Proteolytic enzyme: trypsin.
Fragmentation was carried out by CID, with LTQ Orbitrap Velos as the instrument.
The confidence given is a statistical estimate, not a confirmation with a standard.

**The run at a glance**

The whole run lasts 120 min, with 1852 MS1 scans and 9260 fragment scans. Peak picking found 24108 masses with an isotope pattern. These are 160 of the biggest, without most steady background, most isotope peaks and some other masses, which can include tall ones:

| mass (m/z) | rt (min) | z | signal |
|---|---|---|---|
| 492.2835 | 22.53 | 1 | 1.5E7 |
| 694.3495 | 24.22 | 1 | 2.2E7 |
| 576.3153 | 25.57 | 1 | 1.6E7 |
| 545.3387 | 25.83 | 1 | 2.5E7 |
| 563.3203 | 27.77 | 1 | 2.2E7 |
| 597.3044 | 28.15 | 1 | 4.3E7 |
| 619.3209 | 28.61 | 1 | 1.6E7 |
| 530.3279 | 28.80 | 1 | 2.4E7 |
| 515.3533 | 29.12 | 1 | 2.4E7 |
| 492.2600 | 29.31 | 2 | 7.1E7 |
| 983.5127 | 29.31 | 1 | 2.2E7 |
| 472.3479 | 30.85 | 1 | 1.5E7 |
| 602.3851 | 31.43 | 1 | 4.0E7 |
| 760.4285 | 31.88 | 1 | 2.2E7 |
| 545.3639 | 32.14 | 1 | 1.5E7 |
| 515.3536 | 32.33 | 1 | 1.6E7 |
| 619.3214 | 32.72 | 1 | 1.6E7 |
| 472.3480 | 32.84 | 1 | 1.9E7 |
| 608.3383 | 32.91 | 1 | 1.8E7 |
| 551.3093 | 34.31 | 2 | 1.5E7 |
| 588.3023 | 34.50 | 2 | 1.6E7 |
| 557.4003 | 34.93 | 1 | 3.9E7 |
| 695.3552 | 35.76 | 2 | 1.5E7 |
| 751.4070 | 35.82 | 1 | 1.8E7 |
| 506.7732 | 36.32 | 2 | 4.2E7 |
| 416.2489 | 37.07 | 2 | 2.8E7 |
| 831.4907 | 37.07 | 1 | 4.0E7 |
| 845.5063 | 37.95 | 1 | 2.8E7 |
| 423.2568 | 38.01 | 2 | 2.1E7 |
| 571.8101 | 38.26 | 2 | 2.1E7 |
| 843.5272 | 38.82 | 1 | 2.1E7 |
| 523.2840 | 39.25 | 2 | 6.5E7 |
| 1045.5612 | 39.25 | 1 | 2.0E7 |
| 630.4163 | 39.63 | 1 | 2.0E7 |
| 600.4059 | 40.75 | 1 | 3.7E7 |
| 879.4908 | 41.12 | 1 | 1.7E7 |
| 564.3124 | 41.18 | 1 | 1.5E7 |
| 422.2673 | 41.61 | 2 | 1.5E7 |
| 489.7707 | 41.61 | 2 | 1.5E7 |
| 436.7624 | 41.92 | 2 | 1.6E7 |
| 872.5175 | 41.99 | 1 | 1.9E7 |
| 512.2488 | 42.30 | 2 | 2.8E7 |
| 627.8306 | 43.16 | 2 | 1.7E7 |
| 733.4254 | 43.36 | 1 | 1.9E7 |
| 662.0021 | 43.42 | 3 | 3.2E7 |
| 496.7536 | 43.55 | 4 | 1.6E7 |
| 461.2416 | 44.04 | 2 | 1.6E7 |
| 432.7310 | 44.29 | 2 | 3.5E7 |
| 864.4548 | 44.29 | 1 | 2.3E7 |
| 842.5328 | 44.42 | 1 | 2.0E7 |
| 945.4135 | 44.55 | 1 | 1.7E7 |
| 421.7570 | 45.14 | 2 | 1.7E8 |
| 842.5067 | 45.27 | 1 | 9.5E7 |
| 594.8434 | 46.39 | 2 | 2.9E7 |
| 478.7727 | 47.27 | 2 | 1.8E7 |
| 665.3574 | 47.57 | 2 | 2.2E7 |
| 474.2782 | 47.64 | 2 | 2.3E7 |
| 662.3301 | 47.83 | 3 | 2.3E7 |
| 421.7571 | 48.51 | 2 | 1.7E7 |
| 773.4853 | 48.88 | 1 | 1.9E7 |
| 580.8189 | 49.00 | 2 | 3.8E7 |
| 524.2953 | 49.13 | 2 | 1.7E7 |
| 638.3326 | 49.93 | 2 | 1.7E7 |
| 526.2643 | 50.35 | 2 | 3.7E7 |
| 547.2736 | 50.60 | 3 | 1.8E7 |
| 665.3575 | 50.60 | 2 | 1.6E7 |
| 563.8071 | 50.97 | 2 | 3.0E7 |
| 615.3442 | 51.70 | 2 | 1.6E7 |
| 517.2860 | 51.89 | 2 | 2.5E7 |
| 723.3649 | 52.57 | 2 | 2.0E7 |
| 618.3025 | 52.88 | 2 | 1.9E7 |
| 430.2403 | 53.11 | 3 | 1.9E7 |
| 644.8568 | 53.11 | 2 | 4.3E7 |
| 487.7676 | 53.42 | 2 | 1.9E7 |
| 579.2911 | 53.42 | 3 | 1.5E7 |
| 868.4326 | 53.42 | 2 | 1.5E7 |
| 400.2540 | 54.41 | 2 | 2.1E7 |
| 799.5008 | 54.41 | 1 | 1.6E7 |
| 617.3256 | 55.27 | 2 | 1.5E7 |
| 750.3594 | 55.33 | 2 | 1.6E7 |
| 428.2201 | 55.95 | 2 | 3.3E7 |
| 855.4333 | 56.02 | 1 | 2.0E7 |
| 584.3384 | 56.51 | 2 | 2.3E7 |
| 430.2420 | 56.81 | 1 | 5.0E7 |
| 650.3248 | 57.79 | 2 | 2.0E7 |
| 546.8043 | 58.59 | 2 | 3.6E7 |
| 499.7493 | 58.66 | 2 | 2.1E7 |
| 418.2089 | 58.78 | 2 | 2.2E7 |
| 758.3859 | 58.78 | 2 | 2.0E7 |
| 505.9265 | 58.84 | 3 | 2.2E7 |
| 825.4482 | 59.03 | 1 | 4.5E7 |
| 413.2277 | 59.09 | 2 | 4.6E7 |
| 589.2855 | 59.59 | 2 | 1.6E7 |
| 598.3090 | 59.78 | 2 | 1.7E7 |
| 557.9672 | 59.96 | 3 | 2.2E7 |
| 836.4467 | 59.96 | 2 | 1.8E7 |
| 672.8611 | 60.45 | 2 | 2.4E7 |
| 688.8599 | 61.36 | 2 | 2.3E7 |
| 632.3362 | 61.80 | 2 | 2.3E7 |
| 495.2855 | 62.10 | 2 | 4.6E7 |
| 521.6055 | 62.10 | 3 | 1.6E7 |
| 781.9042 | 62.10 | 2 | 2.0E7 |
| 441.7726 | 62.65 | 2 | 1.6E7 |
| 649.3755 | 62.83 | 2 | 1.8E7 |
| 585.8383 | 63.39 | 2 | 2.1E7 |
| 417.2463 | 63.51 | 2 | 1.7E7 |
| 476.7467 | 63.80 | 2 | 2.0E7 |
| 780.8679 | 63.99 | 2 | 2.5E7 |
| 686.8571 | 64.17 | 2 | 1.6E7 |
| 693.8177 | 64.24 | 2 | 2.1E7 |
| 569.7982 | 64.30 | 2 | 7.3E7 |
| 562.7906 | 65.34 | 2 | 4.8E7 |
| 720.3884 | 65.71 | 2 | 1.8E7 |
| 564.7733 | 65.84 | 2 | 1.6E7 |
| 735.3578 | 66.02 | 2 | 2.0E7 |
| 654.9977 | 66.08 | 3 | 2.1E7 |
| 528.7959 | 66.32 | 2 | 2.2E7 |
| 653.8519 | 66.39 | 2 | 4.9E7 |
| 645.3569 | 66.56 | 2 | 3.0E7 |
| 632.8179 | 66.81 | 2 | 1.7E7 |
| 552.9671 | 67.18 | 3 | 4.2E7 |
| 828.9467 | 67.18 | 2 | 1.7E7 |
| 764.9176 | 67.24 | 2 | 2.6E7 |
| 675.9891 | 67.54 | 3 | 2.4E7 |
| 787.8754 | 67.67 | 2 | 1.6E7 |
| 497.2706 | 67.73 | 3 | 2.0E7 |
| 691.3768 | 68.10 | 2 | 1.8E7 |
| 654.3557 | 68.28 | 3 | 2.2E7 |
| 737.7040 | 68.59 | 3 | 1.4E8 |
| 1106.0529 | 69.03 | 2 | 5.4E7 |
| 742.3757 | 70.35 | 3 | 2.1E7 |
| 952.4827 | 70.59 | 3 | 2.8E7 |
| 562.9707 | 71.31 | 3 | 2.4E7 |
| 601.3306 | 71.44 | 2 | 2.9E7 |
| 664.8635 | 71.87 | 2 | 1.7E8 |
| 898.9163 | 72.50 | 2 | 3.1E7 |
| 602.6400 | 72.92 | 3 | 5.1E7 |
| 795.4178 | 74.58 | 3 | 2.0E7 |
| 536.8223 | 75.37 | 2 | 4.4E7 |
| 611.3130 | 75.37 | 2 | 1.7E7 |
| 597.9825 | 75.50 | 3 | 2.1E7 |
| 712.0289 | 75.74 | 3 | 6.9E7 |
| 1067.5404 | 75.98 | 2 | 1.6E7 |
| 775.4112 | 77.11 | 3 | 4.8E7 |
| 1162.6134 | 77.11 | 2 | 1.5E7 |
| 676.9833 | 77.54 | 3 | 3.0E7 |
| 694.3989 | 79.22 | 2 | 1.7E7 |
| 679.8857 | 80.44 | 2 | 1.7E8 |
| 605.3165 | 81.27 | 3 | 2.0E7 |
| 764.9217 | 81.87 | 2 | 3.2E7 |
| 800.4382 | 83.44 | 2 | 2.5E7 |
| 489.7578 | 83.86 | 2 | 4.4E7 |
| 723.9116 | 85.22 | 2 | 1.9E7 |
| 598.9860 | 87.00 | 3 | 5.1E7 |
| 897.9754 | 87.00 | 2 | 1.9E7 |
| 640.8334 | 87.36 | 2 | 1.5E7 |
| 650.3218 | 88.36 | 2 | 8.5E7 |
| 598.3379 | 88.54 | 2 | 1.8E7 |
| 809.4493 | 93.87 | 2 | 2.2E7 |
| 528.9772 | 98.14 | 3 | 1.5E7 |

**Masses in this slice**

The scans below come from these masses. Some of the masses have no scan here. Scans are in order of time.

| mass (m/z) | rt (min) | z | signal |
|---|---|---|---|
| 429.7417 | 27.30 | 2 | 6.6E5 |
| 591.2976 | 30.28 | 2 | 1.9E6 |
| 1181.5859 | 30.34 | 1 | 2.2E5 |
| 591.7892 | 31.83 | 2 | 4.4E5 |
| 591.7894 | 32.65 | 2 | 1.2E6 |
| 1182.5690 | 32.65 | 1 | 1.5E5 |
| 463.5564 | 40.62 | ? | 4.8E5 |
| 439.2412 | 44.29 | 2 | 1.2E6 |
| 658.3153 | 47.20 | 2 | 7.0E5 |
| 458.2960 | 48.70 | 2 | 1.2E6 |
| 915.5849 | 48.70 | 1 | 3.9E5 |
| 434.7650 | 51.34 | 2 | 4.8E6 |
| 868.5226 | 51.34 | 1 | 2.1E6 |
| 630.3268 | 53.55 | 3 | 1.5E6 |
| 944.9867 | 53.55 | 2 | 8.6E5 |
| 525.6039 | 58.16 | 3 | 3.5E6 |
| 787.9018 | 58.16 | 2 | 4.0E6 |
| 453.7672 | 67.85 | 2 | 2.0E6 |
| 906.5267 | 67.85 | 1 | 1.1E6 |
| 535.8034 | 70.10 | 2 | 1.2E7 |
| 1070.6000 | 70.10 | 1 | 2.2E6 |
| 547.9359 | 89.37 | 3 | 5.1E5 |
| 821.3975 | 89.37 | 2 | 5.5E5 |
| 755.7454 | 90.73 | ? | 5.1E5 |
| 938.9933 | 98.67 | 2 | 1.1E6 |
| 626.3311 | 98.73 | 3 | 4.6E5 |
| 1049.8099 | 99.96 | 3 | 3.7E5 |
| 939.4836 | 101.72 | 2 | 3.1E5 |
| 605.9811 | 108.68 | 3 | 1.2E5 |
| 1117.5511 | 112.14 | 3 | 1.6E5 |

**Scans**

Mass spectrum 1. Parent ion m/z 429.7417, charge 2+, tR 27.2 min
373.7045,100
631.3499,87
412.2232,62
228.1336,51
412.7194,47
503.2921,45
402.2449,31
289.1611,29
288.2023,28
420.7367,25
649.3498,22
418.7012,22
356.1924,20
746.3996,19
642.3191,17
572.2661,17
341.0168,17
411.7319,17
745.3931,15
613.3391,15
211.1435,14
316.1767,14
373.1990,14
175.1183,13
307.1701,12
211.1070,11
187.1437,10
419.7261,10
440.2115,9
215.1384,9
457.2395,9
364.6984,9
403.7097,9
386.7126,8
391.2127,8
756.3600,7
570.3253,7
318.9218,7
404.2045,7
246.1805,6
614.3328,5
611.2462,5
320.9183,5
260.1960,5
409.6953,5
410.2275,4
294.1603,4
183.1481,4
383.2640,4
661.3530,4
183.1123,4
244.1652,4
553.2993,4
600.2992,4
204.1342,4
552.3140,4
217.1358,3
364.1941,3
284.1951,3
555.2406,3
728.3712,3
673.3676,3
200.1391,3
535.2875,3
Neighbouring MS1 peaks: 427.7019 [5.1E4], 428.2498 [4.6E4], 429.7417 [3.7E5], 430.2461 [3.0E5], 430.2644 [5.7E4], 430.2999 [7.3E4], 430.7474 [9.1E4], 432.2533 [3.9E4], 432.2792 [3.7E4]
Fragment ions:
mz,ion
175.1183,y1
289.1611,y2
402.2449,y3
503.2921,y4
631.3499,y5
316.1767,y5++
745.3931,y6
373.1990,y6++
228.1336,b2
356.1924,b3
457.2395,b4
570.3253,b5
613.3391,y5-H2O
307.1701,y5-H2O++
728.3712,y6-NH3
364.1941,y6-H2O++
211.1070,b2-NH3
440.2115,b4-NH3
552.3140,b5-H2O
553.2993,b5-NH3
200.1391,a2
420.7367,prec-H2O++
187.1437,internal TI-CO
215.1384,internal TI
Proposed peptide: INQTINR (99%)

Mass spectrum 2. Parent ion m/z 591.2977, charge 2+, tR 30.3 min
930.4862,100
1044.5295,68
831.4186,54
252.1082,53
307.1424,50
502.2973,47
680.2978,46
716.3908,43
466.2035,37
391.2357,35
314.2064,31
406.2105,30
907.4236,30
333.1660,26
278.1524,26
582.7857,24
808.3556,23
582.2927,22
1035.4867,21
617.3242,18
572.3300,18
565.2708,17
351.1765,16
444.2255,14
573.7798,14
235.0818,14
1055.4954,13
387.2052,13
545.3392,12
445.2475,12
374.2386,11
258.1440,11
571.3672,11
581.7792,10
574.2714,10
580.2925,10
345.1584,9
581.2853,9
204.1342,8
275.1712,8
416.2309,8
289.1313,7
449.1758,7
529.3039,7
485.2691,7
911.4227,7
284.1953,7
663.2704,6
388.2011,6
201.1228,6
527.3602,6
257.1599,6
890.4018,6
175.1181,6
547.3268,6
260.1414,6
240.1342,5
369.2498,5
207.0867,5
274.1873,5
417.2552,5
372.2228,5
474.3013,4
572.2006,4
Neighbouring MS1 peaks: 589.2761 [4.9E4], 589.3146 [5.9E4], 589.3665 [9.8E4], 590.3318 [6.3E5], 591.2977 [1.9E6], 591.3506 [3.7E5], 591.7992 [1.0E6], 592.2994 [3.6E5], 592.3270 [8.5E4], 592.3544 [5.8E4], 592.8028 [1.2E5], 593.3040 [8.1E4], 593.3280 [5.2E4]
Fragment ions:
mz,ion
275.1712,y2
374.2386,y3
502.2973,y4
617.3242,y5
716.3908,y6
831.4186,y7
930.4862,y8
1044.5295,y9
252.1082,b2
351.1765,b3
466.2035,b4
565.2708,b5
680.2978,b6
808.3556,b7
907.4236,b8
1035.4867,b9
257.1599,y2-H2O
258.1440,y2-NH3
485.2691,y4-NH3
235.0818,b2-NH3
333.1660,b3-H2O
449.1758,b4-NH3
663.2704,b6-NH3
890.4018,b8-NH3
582.2927,prec-H2O++
582.7857,prec-NH3++
Proposed peptide: HNVDVN(deam)QVQK (99%)

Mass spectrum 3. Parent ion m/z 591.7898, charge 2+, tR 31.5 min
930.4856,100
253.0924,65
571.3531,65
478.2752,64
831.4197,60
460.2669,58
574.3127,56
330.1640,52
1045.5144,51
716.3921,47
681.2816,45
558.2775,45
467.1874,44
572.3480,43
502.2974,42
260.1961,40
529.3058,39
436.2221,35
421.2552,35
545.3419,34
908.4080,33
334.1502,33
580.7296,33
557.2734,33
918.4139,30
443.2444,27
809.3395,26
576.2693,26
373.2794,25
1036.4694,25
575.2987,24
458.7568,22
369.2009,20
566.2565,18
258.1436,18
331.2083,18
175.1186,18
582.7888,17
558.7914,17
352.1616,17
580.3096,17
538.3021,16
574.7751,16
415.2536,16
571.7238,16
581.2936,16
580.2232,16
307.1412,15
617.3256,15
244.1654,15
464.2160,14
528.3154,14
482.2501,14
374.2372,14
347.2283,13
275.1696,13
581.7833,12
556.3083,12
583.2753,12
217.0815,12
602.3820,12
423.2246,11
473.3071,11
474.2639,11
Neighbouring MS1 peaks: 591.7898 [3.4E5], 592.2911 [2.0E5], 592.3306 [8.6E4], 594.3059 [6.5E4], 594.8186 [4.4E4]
Against scan 2, this peptide measures about 0.98 Da heavier. Recurring here: scan 2's y2, y3, y4, y5, y6, y7 and y8. Shifted by that mass: that scan's b2 to 253.0924, b3 to 352.1616, b4 to 467.1874, b5 to 566.2565, b6 to 681.2816.
Fragment ions:
mz,ion
275.1696,y2
374.2372,y3
502.2974,y4
617.3256,y5
716.3921,y6
831.4197,y7
930.4856,y8
1045.5144,y9
253.0924,b2
352.1616,b3
467.1874,b4
566.2565,b5
681.2816,b6
809.3395,b7
908.4080,b8
1036.4694,b9
258.1436,y2-NH3
334.1502,b3-H2O
582.7888,prec-H2O++
583.2753,prec-NH3++
Proposed peptide: HN(deam)VDVN(deam)QVQK (98%)

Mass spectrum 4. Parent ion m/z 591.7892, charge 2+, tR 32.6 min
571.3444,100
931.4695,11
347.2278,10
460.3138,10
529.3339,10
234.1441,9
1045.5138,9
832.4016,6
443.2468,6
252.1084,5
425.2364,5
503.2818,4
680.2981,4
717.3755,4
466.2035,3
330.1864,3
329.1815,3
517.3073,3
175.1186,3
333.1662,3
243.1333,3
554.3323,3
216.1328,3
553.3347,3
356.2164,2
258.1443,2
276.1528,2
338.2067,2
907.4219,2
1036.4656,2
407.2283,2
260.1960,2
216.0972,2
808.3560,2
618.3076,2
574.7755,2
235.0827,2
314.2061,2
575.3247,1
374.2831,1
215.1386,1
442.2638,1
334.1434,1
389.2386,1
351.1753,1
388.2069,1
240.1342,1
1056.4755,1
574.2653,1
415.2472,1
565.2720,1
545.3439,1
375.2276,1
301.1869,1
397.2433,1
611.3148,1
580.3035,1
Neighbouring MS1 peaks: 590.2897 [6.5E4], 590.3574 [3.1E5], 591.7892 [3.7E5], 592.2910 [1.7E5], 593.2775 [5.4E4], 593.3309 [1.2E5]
Relative to scan 2, the neutral mass is about 0.98 Da heavier. Shared peaks include that scan's b2, b3, b4, b5, b6, b7 and b8. Shifted by that mass: that scan's b9 to 1036.4656, y2 to 276.1528, y4 to 503.2818, y5 to 618.3076, y6 to 717.3755.
Fragment ions:
mz,ion
276.1528,y2
503.2818,y4
618.3076,y5
717.3755,y6
832.4016,y7
931.4695,y8
1045.5138,y9
252.1084,b2
351.1753,b3
466.2035,b4
565.2720,b5
680.2981,b6
808.3560,b7
907.4219,b8
1036.4656,b9
258.1443,y2-H2O
235.0827,b2-NH3
333.1662,b3-H2O
Proposed peptide: HNVDVN(deam)QVQ(deam)K (99%)

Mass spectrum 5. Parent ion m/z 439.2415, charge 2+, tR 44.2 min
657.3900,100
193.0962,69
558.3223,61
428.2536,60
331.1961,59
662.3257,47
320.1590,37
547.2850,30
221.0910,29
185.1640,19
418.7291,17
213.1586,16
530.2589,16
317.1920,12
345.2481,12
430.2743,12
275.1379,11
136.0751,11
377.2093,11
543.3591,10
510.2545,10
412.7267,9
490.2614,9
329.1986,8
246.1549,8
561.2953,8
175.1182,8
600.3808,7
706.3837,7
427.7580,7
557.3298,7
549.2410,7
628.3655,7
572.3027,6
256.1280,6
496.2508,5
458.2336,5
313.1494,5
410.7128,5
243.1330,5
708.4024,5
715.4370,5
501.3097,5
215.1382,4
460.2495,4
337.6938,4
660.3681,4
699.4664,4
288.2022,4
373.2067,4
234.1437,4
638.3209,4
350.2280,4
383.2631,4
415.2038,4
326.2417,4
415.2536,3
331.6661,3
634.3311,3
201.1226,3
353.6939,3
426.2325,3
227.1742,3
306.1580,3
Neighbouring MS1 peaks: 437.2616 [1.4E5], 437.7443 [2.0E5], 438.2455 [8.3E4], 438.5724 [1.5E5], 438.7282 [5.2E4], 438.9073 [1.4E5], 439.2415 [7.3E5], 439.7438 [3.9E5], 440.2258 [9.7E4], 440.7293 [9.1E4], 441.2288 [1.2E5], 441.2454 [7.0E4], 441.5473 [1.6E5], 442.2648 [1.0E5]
Fragment ions:
mz,ion
234.1437,y2
331.1961,y3
558.3223,y5
657.3900,y6
329.1986,y6++
221.0910,b2
320.1590,b3
547.2850,b5
530.2589,b5-NH3
193.0962,a2
490.2614,internal YVNI
136.0751,imm(Y)
Proposed peptide: GYVNIPSK (85%); alternatively none of these (15%)

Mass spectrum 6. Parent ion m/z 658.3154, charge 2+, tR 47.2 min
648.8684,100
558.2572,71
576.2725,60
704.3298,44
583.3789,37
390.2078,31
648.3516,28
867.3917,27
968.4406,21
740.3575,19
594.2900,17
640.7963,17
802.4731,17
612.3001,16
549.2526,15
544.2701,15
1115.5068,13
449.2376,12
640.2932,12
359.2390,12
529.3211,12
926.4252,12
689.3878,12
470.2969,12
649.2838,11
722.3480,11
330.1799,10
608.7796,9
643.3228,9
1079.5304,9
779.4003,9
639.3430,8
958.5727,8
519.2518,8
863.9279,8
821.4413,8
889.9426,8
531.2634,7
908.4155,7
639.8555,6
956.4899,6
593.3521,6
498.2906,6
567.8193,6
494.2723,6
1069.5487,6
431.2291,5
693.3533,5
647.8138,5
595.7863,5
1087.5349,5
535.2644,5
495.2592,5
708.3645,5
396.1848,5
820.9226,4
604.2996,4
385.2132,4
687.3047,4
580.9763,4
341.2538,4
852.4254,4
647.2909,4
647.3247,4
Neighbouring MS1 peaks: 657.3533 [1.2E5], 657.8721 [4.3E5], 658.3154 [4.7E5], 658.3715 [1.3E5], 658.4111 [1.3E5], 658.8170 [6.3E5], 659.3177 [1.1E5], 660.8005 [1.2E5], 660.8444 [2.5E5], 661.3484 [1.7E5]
Fragment ions:
mz,ion
390.2078,y3
519.2518,y4
576.2725,y5
704.3298,y6
867.3917,y7
968.4406,y8
1115.5068,y9
558.2572,y9++
608.7796,y10++
449.2376,b4
612.3001,b5
740.3575,b6
926.4252,b8
687.3047,y6-NH3
549.2526,y9-H2O++
330.1799,b3-H2O
431.2291,b4-H2O
594.2900,b5-H2O
722.3480,b6-H2O
908.4155,b8-H2O
Proposed peptide: VTFTYQGESQR (99%)

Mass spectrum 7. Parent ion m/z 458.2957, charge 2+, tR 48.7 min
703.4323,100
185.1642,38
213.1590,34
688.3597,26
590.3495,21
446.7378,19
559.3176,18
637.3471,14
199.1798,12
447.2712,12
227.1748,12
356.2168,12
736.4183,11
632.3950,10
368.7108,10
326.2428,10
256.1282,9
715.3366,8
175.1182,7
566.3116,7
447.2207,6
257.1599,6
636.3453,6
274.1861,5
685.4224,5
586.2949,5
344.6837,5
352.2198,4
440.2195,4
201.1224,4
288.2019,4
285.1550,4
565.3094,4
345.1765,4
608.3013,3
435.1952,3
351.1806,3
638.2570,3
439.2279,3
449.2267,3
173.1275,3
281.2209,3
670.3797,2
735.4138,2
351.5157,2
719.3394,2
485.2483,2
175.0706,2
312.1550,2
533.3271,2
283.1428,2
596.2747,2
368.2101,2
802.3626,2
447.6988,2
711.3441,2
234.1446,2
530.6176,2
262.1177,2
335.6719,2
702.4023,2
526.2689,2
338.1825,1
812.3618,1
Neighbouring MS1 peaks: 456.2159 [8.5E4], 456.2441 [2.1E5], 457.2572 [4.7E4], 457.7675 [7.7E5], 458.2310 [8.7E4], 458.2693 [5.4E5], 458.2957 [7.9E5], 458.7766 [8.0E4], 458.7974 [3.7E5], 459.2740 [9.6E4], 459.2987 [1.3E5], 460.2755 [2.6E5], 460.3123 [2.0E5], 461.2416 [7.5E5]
Fragment ions:
mz,ion
234.1446,y2
533.3271,y5
590.3495,y6
703.4323,y7
352.2198,y7++
213.1590,b2
326.2428,b3
685.4224,y7-H2O
185.1642,a2
173.1275,internal TV-CO
199.1798,internal II-CO
201.1224,internal TV
227.1748,internal II
Proposed peptide: VIIGTVVSK (95%)

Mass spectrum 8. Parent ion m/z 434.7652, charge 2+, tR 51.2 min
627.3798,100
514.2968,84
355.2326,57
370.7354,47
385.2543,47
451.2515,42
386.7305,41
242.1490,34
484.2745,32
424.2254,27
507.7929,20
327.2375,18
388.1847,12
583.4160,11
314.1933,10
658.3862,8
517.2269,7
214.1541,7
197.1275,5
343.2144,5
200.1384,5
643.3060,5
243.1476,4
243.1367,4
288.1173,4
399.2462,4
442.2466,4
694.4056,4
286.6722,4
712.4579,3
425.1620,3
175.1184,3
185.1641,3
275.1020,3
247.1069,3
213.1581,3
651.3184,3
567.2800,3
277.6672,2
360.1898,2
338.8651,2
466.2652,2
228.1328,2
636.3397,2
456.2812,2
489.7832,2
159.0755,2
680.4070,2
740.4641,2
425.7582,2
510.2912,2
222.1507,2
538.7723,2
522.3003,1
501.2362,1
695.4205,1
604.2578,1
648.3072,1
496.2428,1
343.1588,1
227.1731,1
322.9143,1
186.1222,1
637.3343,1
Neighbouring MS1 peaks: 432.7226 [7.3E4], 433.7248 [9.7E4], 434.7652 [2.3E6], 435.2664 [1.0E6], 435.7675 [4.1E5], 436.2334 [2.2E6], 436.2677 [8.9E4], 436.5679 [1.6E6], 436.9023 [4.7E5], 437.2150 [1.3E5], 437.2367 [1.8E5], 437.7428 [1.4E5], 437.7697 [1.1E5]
Fragment ions:
mz,ion
175.1184,y1
385.2543,y3
514.2968,y4
627.3798,y5
314.1933,y5++
740.4641,y6
370.7354,y6++
399.2462,y7++
242.1490,b3
355.2326,b4
484.2745,b5
694.4056,b7
466.2652,b5-H2O
214.1541,a3
327.2375,a4
456.2812,a5
425.7582,prec-H2O++
227.1731,internal II
Proposed peptide: AGIIEPIR (98%)

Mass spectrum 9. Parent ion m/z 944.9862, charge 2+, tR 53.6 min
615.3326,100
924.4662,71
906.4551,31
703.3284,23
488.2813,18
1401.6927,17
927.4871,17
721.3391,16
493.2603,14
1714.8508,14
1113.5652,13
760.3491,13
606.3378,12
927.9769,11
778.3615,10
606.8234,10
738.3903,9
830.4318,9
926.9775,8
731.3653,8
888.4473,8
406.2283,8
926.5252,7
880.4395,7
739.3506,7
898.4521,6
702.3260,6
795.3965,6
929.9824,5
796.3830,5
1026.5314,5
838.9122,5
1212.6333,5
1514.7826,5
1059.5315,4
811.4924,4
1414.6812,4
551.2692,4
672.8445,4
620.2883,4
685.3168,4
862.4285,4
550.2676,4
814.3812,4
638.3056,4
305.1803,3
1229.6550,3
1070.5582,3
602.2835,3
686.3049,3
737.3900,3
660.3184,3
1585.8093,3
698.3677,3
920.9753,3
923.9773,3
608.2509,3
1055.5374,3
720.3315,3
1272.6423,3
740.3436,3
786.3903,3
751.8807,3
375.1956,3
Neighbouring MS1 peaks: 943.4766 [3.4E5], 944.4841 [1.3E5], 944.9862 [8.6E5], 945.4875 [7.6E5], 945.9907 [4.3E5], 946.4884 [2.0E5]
Fragment ions:
mz,ion
375.1956,y3
488.2813,y4
731.3653,y6
830.4318,y7
1229.6550,y11
615.3326,y11++
672.8445,y12++
751.8807,y14++
795.3965,y15++
838.9122,y16++
888.4473,y17++
660.3184,b7
1059.5315,b11
1272.6423,b13
1401.6927,b14
1514.7826,b15
1585.8093,b16
1714.8508,b17
1026.5314,y9-NH3
1113.5652,y10-NH3
1212.6333,y11-NH3
606.8234,y11-NH3++
1414.6812,y13-NH3
786.3903,y15-H2O++
Proposed peptide: IVSSASDVSGRVNQ(deam)IAER (99%)

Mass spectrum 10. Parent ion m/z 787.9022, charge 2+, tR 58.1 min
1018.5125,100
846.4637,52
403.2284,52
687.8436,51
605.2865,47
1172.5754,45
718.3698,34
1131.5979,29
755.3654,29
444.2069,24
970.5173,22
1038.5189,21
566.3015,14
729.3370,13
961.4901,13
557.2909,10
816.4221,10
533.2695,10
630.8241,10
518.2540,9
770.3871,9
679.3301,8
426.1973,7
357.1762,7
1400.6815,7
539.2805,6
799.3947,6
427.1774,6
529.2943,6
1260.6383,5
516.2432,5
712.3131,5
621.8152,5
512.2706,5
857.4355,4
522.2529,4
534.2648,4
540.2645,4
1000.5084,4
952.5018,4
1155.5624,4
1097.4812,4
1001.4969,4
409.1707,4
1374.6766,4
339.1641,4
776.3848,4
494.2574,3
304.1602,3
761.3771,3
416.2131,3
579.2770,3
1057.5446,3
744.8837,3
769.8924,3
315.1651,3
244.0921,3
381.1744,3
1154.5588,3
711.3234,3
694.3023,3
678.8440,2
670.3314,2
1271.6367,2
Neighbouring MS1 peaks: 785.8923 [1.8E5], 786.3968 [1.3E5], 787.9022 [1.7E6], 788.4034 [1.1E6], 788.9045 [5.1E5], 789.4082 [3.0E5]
Fragment ions:
mz,ion
304.1602,y2
403.2284,y3
518.2540,y4
605.2865,y5
718.3698,y6
846.4637,y7
961.4901,y8
1018.5125,y9
1131.5979,y10
566.3015,y10++
1260.6383,y11
630.8241,y11++
1374.6766,y12
687.8436,y12++
315.1651,b3
444.2069,b4
557.2909,b5
729.3370,b7
857.4355,b8
970.5173,b9
1057.5446,b10
1172.5754,b11
1271.6367,b12
1400.6815,b13
1000.5084,y9-H2O
621.8152,y11-H2O++
678.8440,y12-H2O++
679.3301,y12-NH3++
426.1973,b4-H2O
427.1774,b4-NH3
539.2805,b5-H2O
540.2645,b5-NH3
711.3234,b7-H2O
712.3131,b7-NH3
952.5018,b9-H2O
1154.5588,b11-H2O
416.2131,a4
529.2943,a5
244.0921,internal NE
339.1641,internal LNE-H2O
357.1762,internal LNE
Proposed peptide: SLNEIGDKISDVER (99%)

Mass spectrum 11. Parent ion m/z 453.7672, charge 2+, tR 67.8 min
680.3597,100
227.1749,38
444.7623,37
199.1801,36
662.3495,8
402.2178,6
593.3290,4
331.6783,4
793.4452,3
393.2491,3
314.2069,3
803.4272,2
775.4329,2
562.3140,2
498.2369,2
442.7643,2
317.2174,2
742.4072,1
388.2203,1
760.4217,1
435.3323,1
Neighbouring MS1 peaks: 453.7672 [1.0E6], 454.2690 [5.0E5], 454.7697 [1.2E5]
Fragment ions:
mz,ion
317.2174,y3
593.3290,y5
680.3597,y6
793.4452,y7
227.1749,b2
314.2069,b3
760.4217,b7
662.3495,y6-H2O
331.6783,y6-H2O++
775.4329,y7-H2O
388.2203,y7-H2O++
742.4072,b7-H2O
199.1801,a2
444.7623,prec-H2O++
Proposed peptide: ILSFEGLK (95%)

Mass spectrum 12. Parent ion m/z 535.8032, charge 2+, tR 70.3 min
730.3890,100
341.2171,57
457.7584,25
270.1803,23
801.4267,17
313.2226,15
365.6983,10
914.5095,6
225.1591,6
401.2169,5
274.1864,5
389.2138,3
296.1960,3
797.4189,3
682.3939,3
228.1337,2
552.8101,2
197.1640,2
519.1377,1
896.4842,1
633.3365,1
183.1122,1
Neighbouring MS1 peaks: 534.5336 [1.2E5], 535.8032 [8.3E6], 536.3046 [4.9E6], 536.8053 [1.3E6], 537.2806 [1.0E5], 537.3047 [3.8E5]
Fragment ions:
mz,ion
274.1864,y2
389.2138,y3
633.3365,y5
730.3890,y6
365.6983,y6++
801.4267,y7
401.2169,y7++
914.5095,y8
457.7584,y8++
270.1803,b3
341.2171,b4
682.3939,b7
797.4189,b8
896.4842,b9
313.2226,a4
Proposed peptide: GVLAPMLDVR (99%)

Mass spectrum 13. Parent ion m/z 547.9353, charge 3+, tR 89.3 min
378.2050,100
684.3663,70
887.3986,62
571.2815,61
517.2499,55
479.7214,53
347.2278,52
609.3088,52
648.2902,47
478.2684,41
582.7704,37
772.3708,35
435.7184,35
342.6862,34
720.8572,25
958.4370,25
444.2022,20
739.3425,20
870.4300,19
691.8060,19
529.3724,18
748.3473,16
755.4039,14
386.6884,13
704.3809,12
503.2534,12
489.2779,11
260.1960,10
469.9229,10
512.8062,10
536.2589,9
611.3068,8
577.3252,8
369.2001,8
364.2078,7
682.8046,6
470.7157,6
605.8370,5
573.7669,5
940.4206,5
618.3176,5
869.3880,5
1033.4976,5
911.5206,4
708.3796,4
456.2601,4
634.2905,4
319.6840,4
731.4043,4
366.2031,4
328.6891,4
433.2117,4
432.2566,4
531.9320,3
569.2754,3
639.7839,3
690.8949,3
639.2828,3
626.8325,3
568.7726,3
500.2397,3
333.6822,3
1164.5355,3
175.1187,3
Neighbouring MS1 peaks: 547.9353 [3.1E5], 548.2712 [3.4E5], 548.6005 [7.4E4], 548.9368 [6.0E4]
Fragment ions:
mz,ion
260.1960,y2
347.2278,y3
478.2684,y4
609.3088,y5
772.3708,y6
386.6884,y6++
887.3986,y7
444.2022,y7++
958.4370,y8
479.7214,y8++
536.2589,y9++
500.2397,b4
571.2815,b5
684.3663,b6
342.6862,b6++
755.4039,b7
378.2050,b7++
870.4300,b8
435.7184,b8++
1033.4976,b9
517.2499,b9++
1164.5355,b10
582.7704,b10++
648.2902,b11++
691.8060,b12++
748.3473,b13++
869.3880,y7-H2O
940.4206,y8-H2O
470.7157,y8-H2O++
333.6822,b6-H2O++
369.2001,b7-H2O++
573.7669,b10-H2O++
639.2828,b11-H2O++
682.8046,b12-H2O++
739.3425,b13-H2O++
639.7839,b11-H2O++ 13C
Proposed peptide: RDLN(deam)ALADYMMSLK (95%)

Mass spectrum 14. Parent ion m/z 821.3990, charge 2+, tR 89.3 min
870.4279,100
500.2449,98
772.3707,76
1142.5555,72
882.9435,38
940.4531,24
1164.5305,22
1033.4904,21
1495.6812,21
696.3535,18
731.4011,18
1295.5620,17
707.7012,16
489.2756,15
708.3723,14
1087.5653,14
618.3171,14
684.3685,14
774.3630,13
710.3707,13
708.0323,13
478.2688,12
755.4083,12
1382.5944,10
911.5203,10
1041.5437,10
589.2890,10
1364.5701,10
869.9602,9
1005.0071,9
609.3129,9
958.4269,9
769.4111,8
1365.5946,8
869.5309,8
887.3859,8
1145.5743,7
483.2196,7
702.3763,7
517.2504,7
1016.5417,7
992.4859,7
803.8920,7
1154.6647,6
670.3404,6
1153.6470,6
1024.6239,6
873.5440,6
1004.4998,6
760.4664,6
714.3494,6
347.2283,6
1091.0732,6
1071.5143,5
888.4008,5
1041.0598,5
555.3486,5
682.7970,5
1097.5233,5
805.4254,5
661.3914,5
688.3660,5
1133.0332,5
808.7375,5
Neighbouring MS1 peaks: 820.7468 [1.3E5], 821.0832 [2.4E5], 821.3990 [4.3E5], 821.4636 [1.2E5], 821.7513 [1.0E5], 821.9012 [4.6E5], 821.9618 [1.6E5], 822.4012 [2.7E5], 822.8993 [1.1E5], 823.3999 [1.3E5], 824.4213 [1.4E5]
Same neutral mass as scan 13, at another charge and at about the same time. Shared peaks include that scan's b9++, b10, y3, y4, y5, y6, y7 and y8.
Fragment ions:
mz,ion
347.2283,y3
478.2688,y4
609.3129,y5
772.3707,y6
887.3859,y7
958.4269,y8
1071.5143,y9
1142.5555,y10
500.2449,b4
684.3685,b6
755.4083,b7
870.4279,b8
1033.4904,b9
517.2504,b9++
1164.5305,b10
1295.5620,b11
1382.5944,b12
1495.6812,b13
483.2196,b4-NH3
1364.5701,b12-H2O
1365.5946,b12-NH3
682.7970,b12-H2O++
Proposed peptide: RDLN(deam)ALADYMMSLK (99%)

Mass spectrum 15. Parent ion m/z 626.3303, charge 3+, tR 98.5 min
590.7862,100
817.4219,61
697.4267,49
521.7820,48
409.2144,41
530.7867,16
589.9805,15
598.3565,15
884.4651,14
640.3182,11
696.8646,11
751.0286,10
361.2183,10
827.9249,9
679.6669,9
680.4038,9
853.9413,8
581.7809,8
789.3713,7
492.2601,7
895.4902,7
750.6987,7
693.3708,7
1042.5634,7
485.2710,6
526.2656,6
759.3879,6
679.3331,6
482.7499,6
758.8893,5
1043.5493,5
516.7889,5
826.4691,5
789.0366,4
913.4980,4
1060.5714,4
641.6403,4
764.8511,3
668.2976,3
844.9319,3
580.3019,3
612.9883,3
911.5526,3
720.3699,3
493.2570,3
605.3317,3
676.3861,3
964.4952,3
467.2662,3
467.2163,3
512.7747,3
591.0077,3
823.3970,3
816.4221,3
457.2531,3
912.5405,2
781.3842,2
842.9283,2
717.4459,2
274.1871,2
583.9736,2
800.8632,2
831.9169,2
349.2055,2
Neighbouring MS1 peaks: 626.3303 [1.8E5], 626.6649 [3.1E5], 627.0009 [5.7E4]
Fragment ions:
mz,ion
274.1871,y2
361.2183,y3
492.2601,y4
720.3699,y6
817.4219,y7
409.2144,y7++
964.4952,y8
482.7499,y8++
526.2656,y9++
590.7862,y10++
640.3182,y11++
696.8646,y12++
853.9413,y15++
485.2710,b5
598.3565,b6
697.4267,b7
826.4691,b8
913.4980,b9
1060.5714,b10
581.7809,y10-H2O++
844.9319,y15-H2O++
467.2662,b5-H2O
680.4038,b7-NH3
895.4902,b9-H2O
1042.5634,b10-H2O
1043.5493,b10-NH3
Proposed peptide: AVNSLLVESFPDLMSVR (99%)

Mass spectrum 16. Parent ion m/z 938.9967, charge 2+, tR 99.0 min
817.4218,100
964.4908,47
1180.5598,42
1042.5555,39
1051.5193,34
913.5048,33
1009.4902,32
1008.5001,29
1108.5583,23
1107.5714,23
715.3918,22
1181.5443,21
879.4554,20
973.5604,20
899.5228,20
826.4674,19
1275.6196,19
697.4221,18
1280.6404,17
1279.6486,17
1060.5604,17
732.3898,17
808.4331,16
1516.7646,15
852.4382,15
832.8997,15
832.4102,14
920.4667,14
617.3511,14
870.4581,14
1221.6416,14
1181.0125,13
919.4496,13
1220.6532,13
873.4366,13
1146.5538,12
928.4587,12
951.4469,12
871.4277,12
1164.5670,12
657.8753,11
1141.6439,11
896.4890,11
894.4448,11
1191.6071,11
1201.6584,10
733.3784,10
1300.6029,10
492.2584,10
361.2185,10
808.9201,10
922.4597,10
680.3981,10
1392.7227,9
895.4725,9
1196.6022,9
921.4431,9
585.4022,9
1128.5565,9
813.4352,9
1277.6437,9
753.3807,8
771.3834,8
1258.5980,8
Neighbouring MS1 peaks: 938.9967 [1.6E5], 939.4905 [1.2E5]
The same neutral mass as scan 15, at another charge. Recurring here: scan 15's b7, b8, b9, b10, y3, y4, y7 and y8.
Fragment ions:
mz,ion
361.2185,y3
492.2584,y4
817.4218,y7
964.4908,y8
1051.5193,y9
1180.5598,y10
1279.6486,y11
1392.7227,y12
697.4221,b7
826.4674,b8
913.5048,b9
1060.5604,b10
1516.7646,b14
680.3981,b7-NH3
1042.5555,b10-H2O
Proposed peptide: AVNSLLVESFPDLMSVR (99%)

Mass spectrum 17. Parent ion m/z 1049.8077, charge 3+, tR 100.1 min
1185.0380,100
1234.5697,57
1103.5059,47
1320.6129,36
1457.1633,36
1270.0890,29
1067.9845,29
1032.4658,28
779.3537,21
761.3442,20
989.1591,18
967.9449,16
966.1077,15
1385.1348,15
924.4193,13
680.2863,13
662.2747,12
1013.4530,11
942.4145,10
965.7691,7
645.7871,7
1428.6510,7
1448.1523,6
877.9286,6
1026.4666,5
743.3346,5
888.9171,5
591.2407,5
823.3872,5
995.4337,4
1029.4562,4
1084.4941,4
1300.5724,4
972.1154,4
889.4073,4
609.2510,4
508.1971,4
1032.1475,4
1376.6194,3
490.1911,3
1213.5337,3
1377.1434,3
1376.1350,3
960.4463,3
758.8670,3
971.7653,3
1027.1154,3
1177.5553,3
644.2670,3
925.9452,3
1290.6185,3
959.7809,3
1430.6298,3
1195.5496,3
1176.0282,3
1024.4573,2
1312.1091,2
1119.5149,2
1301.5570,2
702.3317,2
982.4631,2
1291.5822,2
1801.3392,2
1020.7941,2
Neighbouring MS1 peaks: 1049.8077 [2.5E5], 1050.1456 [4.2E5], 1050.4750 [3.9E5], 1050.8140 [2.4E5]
Fragment ions: no assignments
Proposed peptide: none found

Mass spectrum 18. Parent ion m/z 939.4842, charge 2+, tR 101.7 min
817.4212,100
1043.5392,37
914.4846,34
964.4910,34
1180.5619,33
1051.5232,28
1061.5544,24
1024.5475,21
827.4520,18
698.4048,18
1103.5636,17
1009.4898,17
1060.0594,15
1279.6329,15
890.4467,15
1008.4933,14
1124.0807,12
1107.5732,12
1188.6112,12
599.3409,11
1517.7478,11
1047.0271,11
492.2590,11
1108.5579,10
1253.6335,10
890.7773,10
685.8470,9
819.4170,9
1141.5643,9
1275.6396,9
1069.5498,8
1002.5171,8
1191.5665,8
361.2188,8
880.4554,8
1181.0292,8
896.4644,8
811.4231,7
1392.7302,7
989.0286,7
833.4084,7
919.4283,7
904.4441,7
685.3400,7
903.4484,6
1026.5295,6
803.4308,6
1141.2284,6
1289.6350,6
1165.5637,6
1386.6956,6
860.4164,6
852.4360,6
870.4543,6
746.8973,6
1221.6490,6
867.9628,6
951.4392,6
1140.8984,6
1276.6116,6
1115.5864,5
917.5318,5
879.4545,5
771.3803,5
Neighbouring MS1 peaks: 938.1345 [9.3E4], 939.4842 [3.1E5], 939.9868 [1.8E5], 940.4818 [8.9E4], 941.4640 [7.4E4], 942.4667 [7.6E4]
Against scan 16, the neutral mass is about 0.97 Da heavier. Shared peaks include scan 16's y3, y4, y7, y8, y9, y10, y11 and y12. Shifted by that mass: that scan's b7 to 698.4048, b8 to 827.4520, b9 to 914.4846, b10 to 1061.5544, b14 to 1517.7478.
Fragment ions:
mz,ion
361.2188,y3
492.2590,y4
817.4212,y7
964.4910,y8
1051.5232,y9
1180.5619,y10
1279.6329,y11
1392.7302,y12
599.3409,b6
698.4048,b7
827.4520,b8
914.4846,b9
1061.5544,b10
1386.6956,b13
1517.7478,b14
896.4644,b9-H2O
1043.5392,b10-H2O
1141.5643,b11-NH3
Proposed peptide: AVN(deam)SLLVESFPDLMSVR (95%)

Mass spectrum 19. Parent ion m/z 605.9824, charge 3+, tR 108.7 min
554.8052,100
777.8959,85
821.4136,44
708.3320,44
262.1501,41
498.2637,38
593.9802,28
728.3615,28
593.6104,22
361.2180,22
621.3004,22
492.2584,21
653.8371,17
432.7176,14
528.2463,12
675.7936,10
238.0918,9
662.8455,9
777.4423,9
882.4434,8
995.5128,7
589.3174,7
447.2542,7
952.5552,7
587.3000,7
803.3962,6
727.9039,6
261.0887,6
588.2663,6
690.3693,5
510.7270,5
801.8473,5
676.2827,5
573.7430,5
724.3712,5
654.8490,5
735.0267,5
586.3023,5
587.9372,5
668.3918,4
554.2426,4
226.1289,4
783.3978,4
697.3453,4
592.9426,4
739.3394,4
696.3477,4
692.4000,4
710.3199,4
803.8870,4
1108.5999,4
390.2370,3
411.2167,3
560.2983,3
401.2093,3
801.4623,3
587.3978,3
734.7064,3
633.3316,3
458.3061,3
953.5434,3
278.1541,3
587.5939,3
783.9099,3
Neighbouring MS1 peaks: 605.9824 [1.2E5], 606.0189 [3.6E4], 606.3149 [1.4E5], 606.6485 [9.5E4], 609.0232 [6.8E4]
Fragment ions:
mz,ion
262.1501,y2
361.2180,y3
492.2584,y4
621.3004,y5
708.3320,y6
821.4136,y7
411.2167,y7++
528.2463,b5
724.3712,b7
882.4434,b9
995.5128,b10
1108.5999,b11
803.3962,y7-H2O
Proposed peptide: PEVMAPVSALLSEMVSR (99%)

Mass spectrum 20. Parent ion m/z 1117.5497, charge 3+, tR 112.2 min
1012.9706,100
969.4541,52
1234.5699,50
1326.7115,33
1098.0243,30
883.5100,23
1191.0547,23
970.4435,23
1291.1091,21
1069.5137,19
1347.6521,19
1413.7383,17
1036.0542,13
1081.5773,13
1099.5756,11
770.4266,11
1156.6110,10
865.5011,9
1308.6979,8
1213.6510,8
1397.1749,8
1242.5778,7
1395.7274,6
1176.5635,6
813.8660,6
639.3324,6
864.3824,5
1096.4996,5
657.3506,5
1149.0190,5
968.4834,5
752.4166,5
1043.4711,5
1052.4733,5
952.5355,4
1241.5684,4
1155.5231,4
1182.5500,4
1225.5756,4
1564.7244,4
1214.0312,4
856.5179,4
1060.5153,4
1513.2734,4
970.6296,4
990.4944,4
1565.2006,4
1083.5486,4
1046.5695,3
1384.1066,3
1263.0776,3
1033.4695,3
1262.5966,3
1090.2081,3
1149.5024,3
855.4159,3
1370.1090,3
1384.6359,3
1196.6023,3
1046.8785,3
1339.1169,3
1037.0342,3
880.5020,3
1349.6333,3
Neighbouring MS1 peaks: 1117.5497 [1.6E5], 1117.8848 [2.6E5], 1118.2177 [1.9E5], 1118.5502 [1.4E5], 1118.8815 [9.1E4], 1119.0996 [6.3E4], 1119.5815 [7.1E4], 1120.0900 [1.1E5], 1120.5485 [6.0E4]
Fragment ions:
mz,ion
990.4944,y8
1176.5635,y10
813.8660,y14++
864.3824,y15++
969.4541,y17++
1012.9706,y18++
1069.5137,y19++
1098.0243,y20++
1191.0547,y22++
1234.5699,y23++
1291.1091,y24++
1347.6521,y25++
1397.1749,y26++
657.3506,b6
770.4266,b7
883.5100,b8
1099.5756,b10
1156.6110,b11
1326.7115,b13
1413.7383,b14
1060.5153,y19-H2O++
1182.5500,y22-NH3++
1225.5756,y23-H2O++
639.3324,b6-H2O
752.4166,b7-H2O
865.5011,b8-H2O
952.5355,b9-H2O
1081.5773,b10-H2O
1196.6023,b12-NH3
1308.6979,b13-H2O
1395.7274,b14-H2O
Proposed peptide: ELSDLVLLSQ(deam)GGLSPLTGFMDGETYHSVIDR (90%)

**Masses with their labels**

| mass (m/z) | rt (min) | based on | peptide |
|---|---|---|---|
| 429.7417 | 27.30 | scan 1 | INQTINR |
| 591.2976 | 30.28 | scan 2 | HNVDVN(deam)QVQK |
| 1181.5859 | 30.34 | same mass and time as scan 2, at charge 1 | HNVDVN(deam)QVQK |
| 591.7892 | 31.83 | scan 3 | HN(deam)VDVN(deam)QVQK |
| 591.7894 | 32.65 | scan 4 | HNVDVN(deam)QVQ(deam)K |
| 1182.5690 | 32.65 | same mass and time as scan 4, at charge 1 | HNVDVN(deam)QVQ(deam)K |
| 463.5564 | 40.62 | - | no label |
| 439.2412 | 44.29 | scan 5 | GYVNIPSK |
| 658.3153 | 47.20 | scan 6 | VTFTYQGESQR |
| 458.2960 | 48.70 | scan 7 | VIIGTVVSK |
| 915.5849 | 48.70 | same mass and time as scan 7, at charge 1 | VIIGTVVSK |
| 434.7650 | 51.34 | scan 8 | AGIIEPIR |
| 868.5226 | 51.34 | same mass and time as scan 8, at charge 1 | AGIIEPIR |
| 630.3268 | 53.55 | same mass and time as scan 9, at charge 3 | IVSSASDVSGRVNQ(deam)IAER |
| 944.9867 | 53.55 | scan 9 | IVSSASDVSGRVNQ(deam)IAER |
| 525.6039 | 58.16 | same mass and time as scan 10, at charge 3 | SLNEIGDKISDVER |
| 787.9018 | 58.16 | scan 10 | SLNEIGDKISDVER |
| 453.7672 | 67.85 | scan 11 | ILSFEGLK |
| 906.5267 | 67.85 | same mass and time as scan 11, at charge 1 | ILSFEGLK |
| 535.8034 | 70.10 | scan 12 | GVLAPMLDVR |
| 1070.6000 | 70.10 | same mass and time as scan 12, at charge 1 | GVLAPMLDVR |
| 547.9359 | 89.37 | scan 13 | RDLN(deam)ALADYMMSLK |
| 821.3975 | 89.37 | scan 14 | RDLN(deam)ALADYMMSLK |
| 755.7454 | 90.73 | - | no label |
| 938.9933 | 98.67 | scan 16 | AVNSLLVESFPDLMSVR |
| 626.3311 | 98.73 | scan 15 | AVNSLLVESFPDLMSVR |
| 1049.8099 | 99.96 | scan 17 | no label |
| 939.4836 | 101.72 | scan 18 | AVN(deam)SLLVESFPDLMSVR |
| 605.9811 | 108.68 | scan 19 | PEVMAPVSALLSEMVSR |
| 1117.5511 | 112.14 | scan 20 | ELSDLVLLSQ(deam)GGLSPLTGFMDGETYHSVIDR |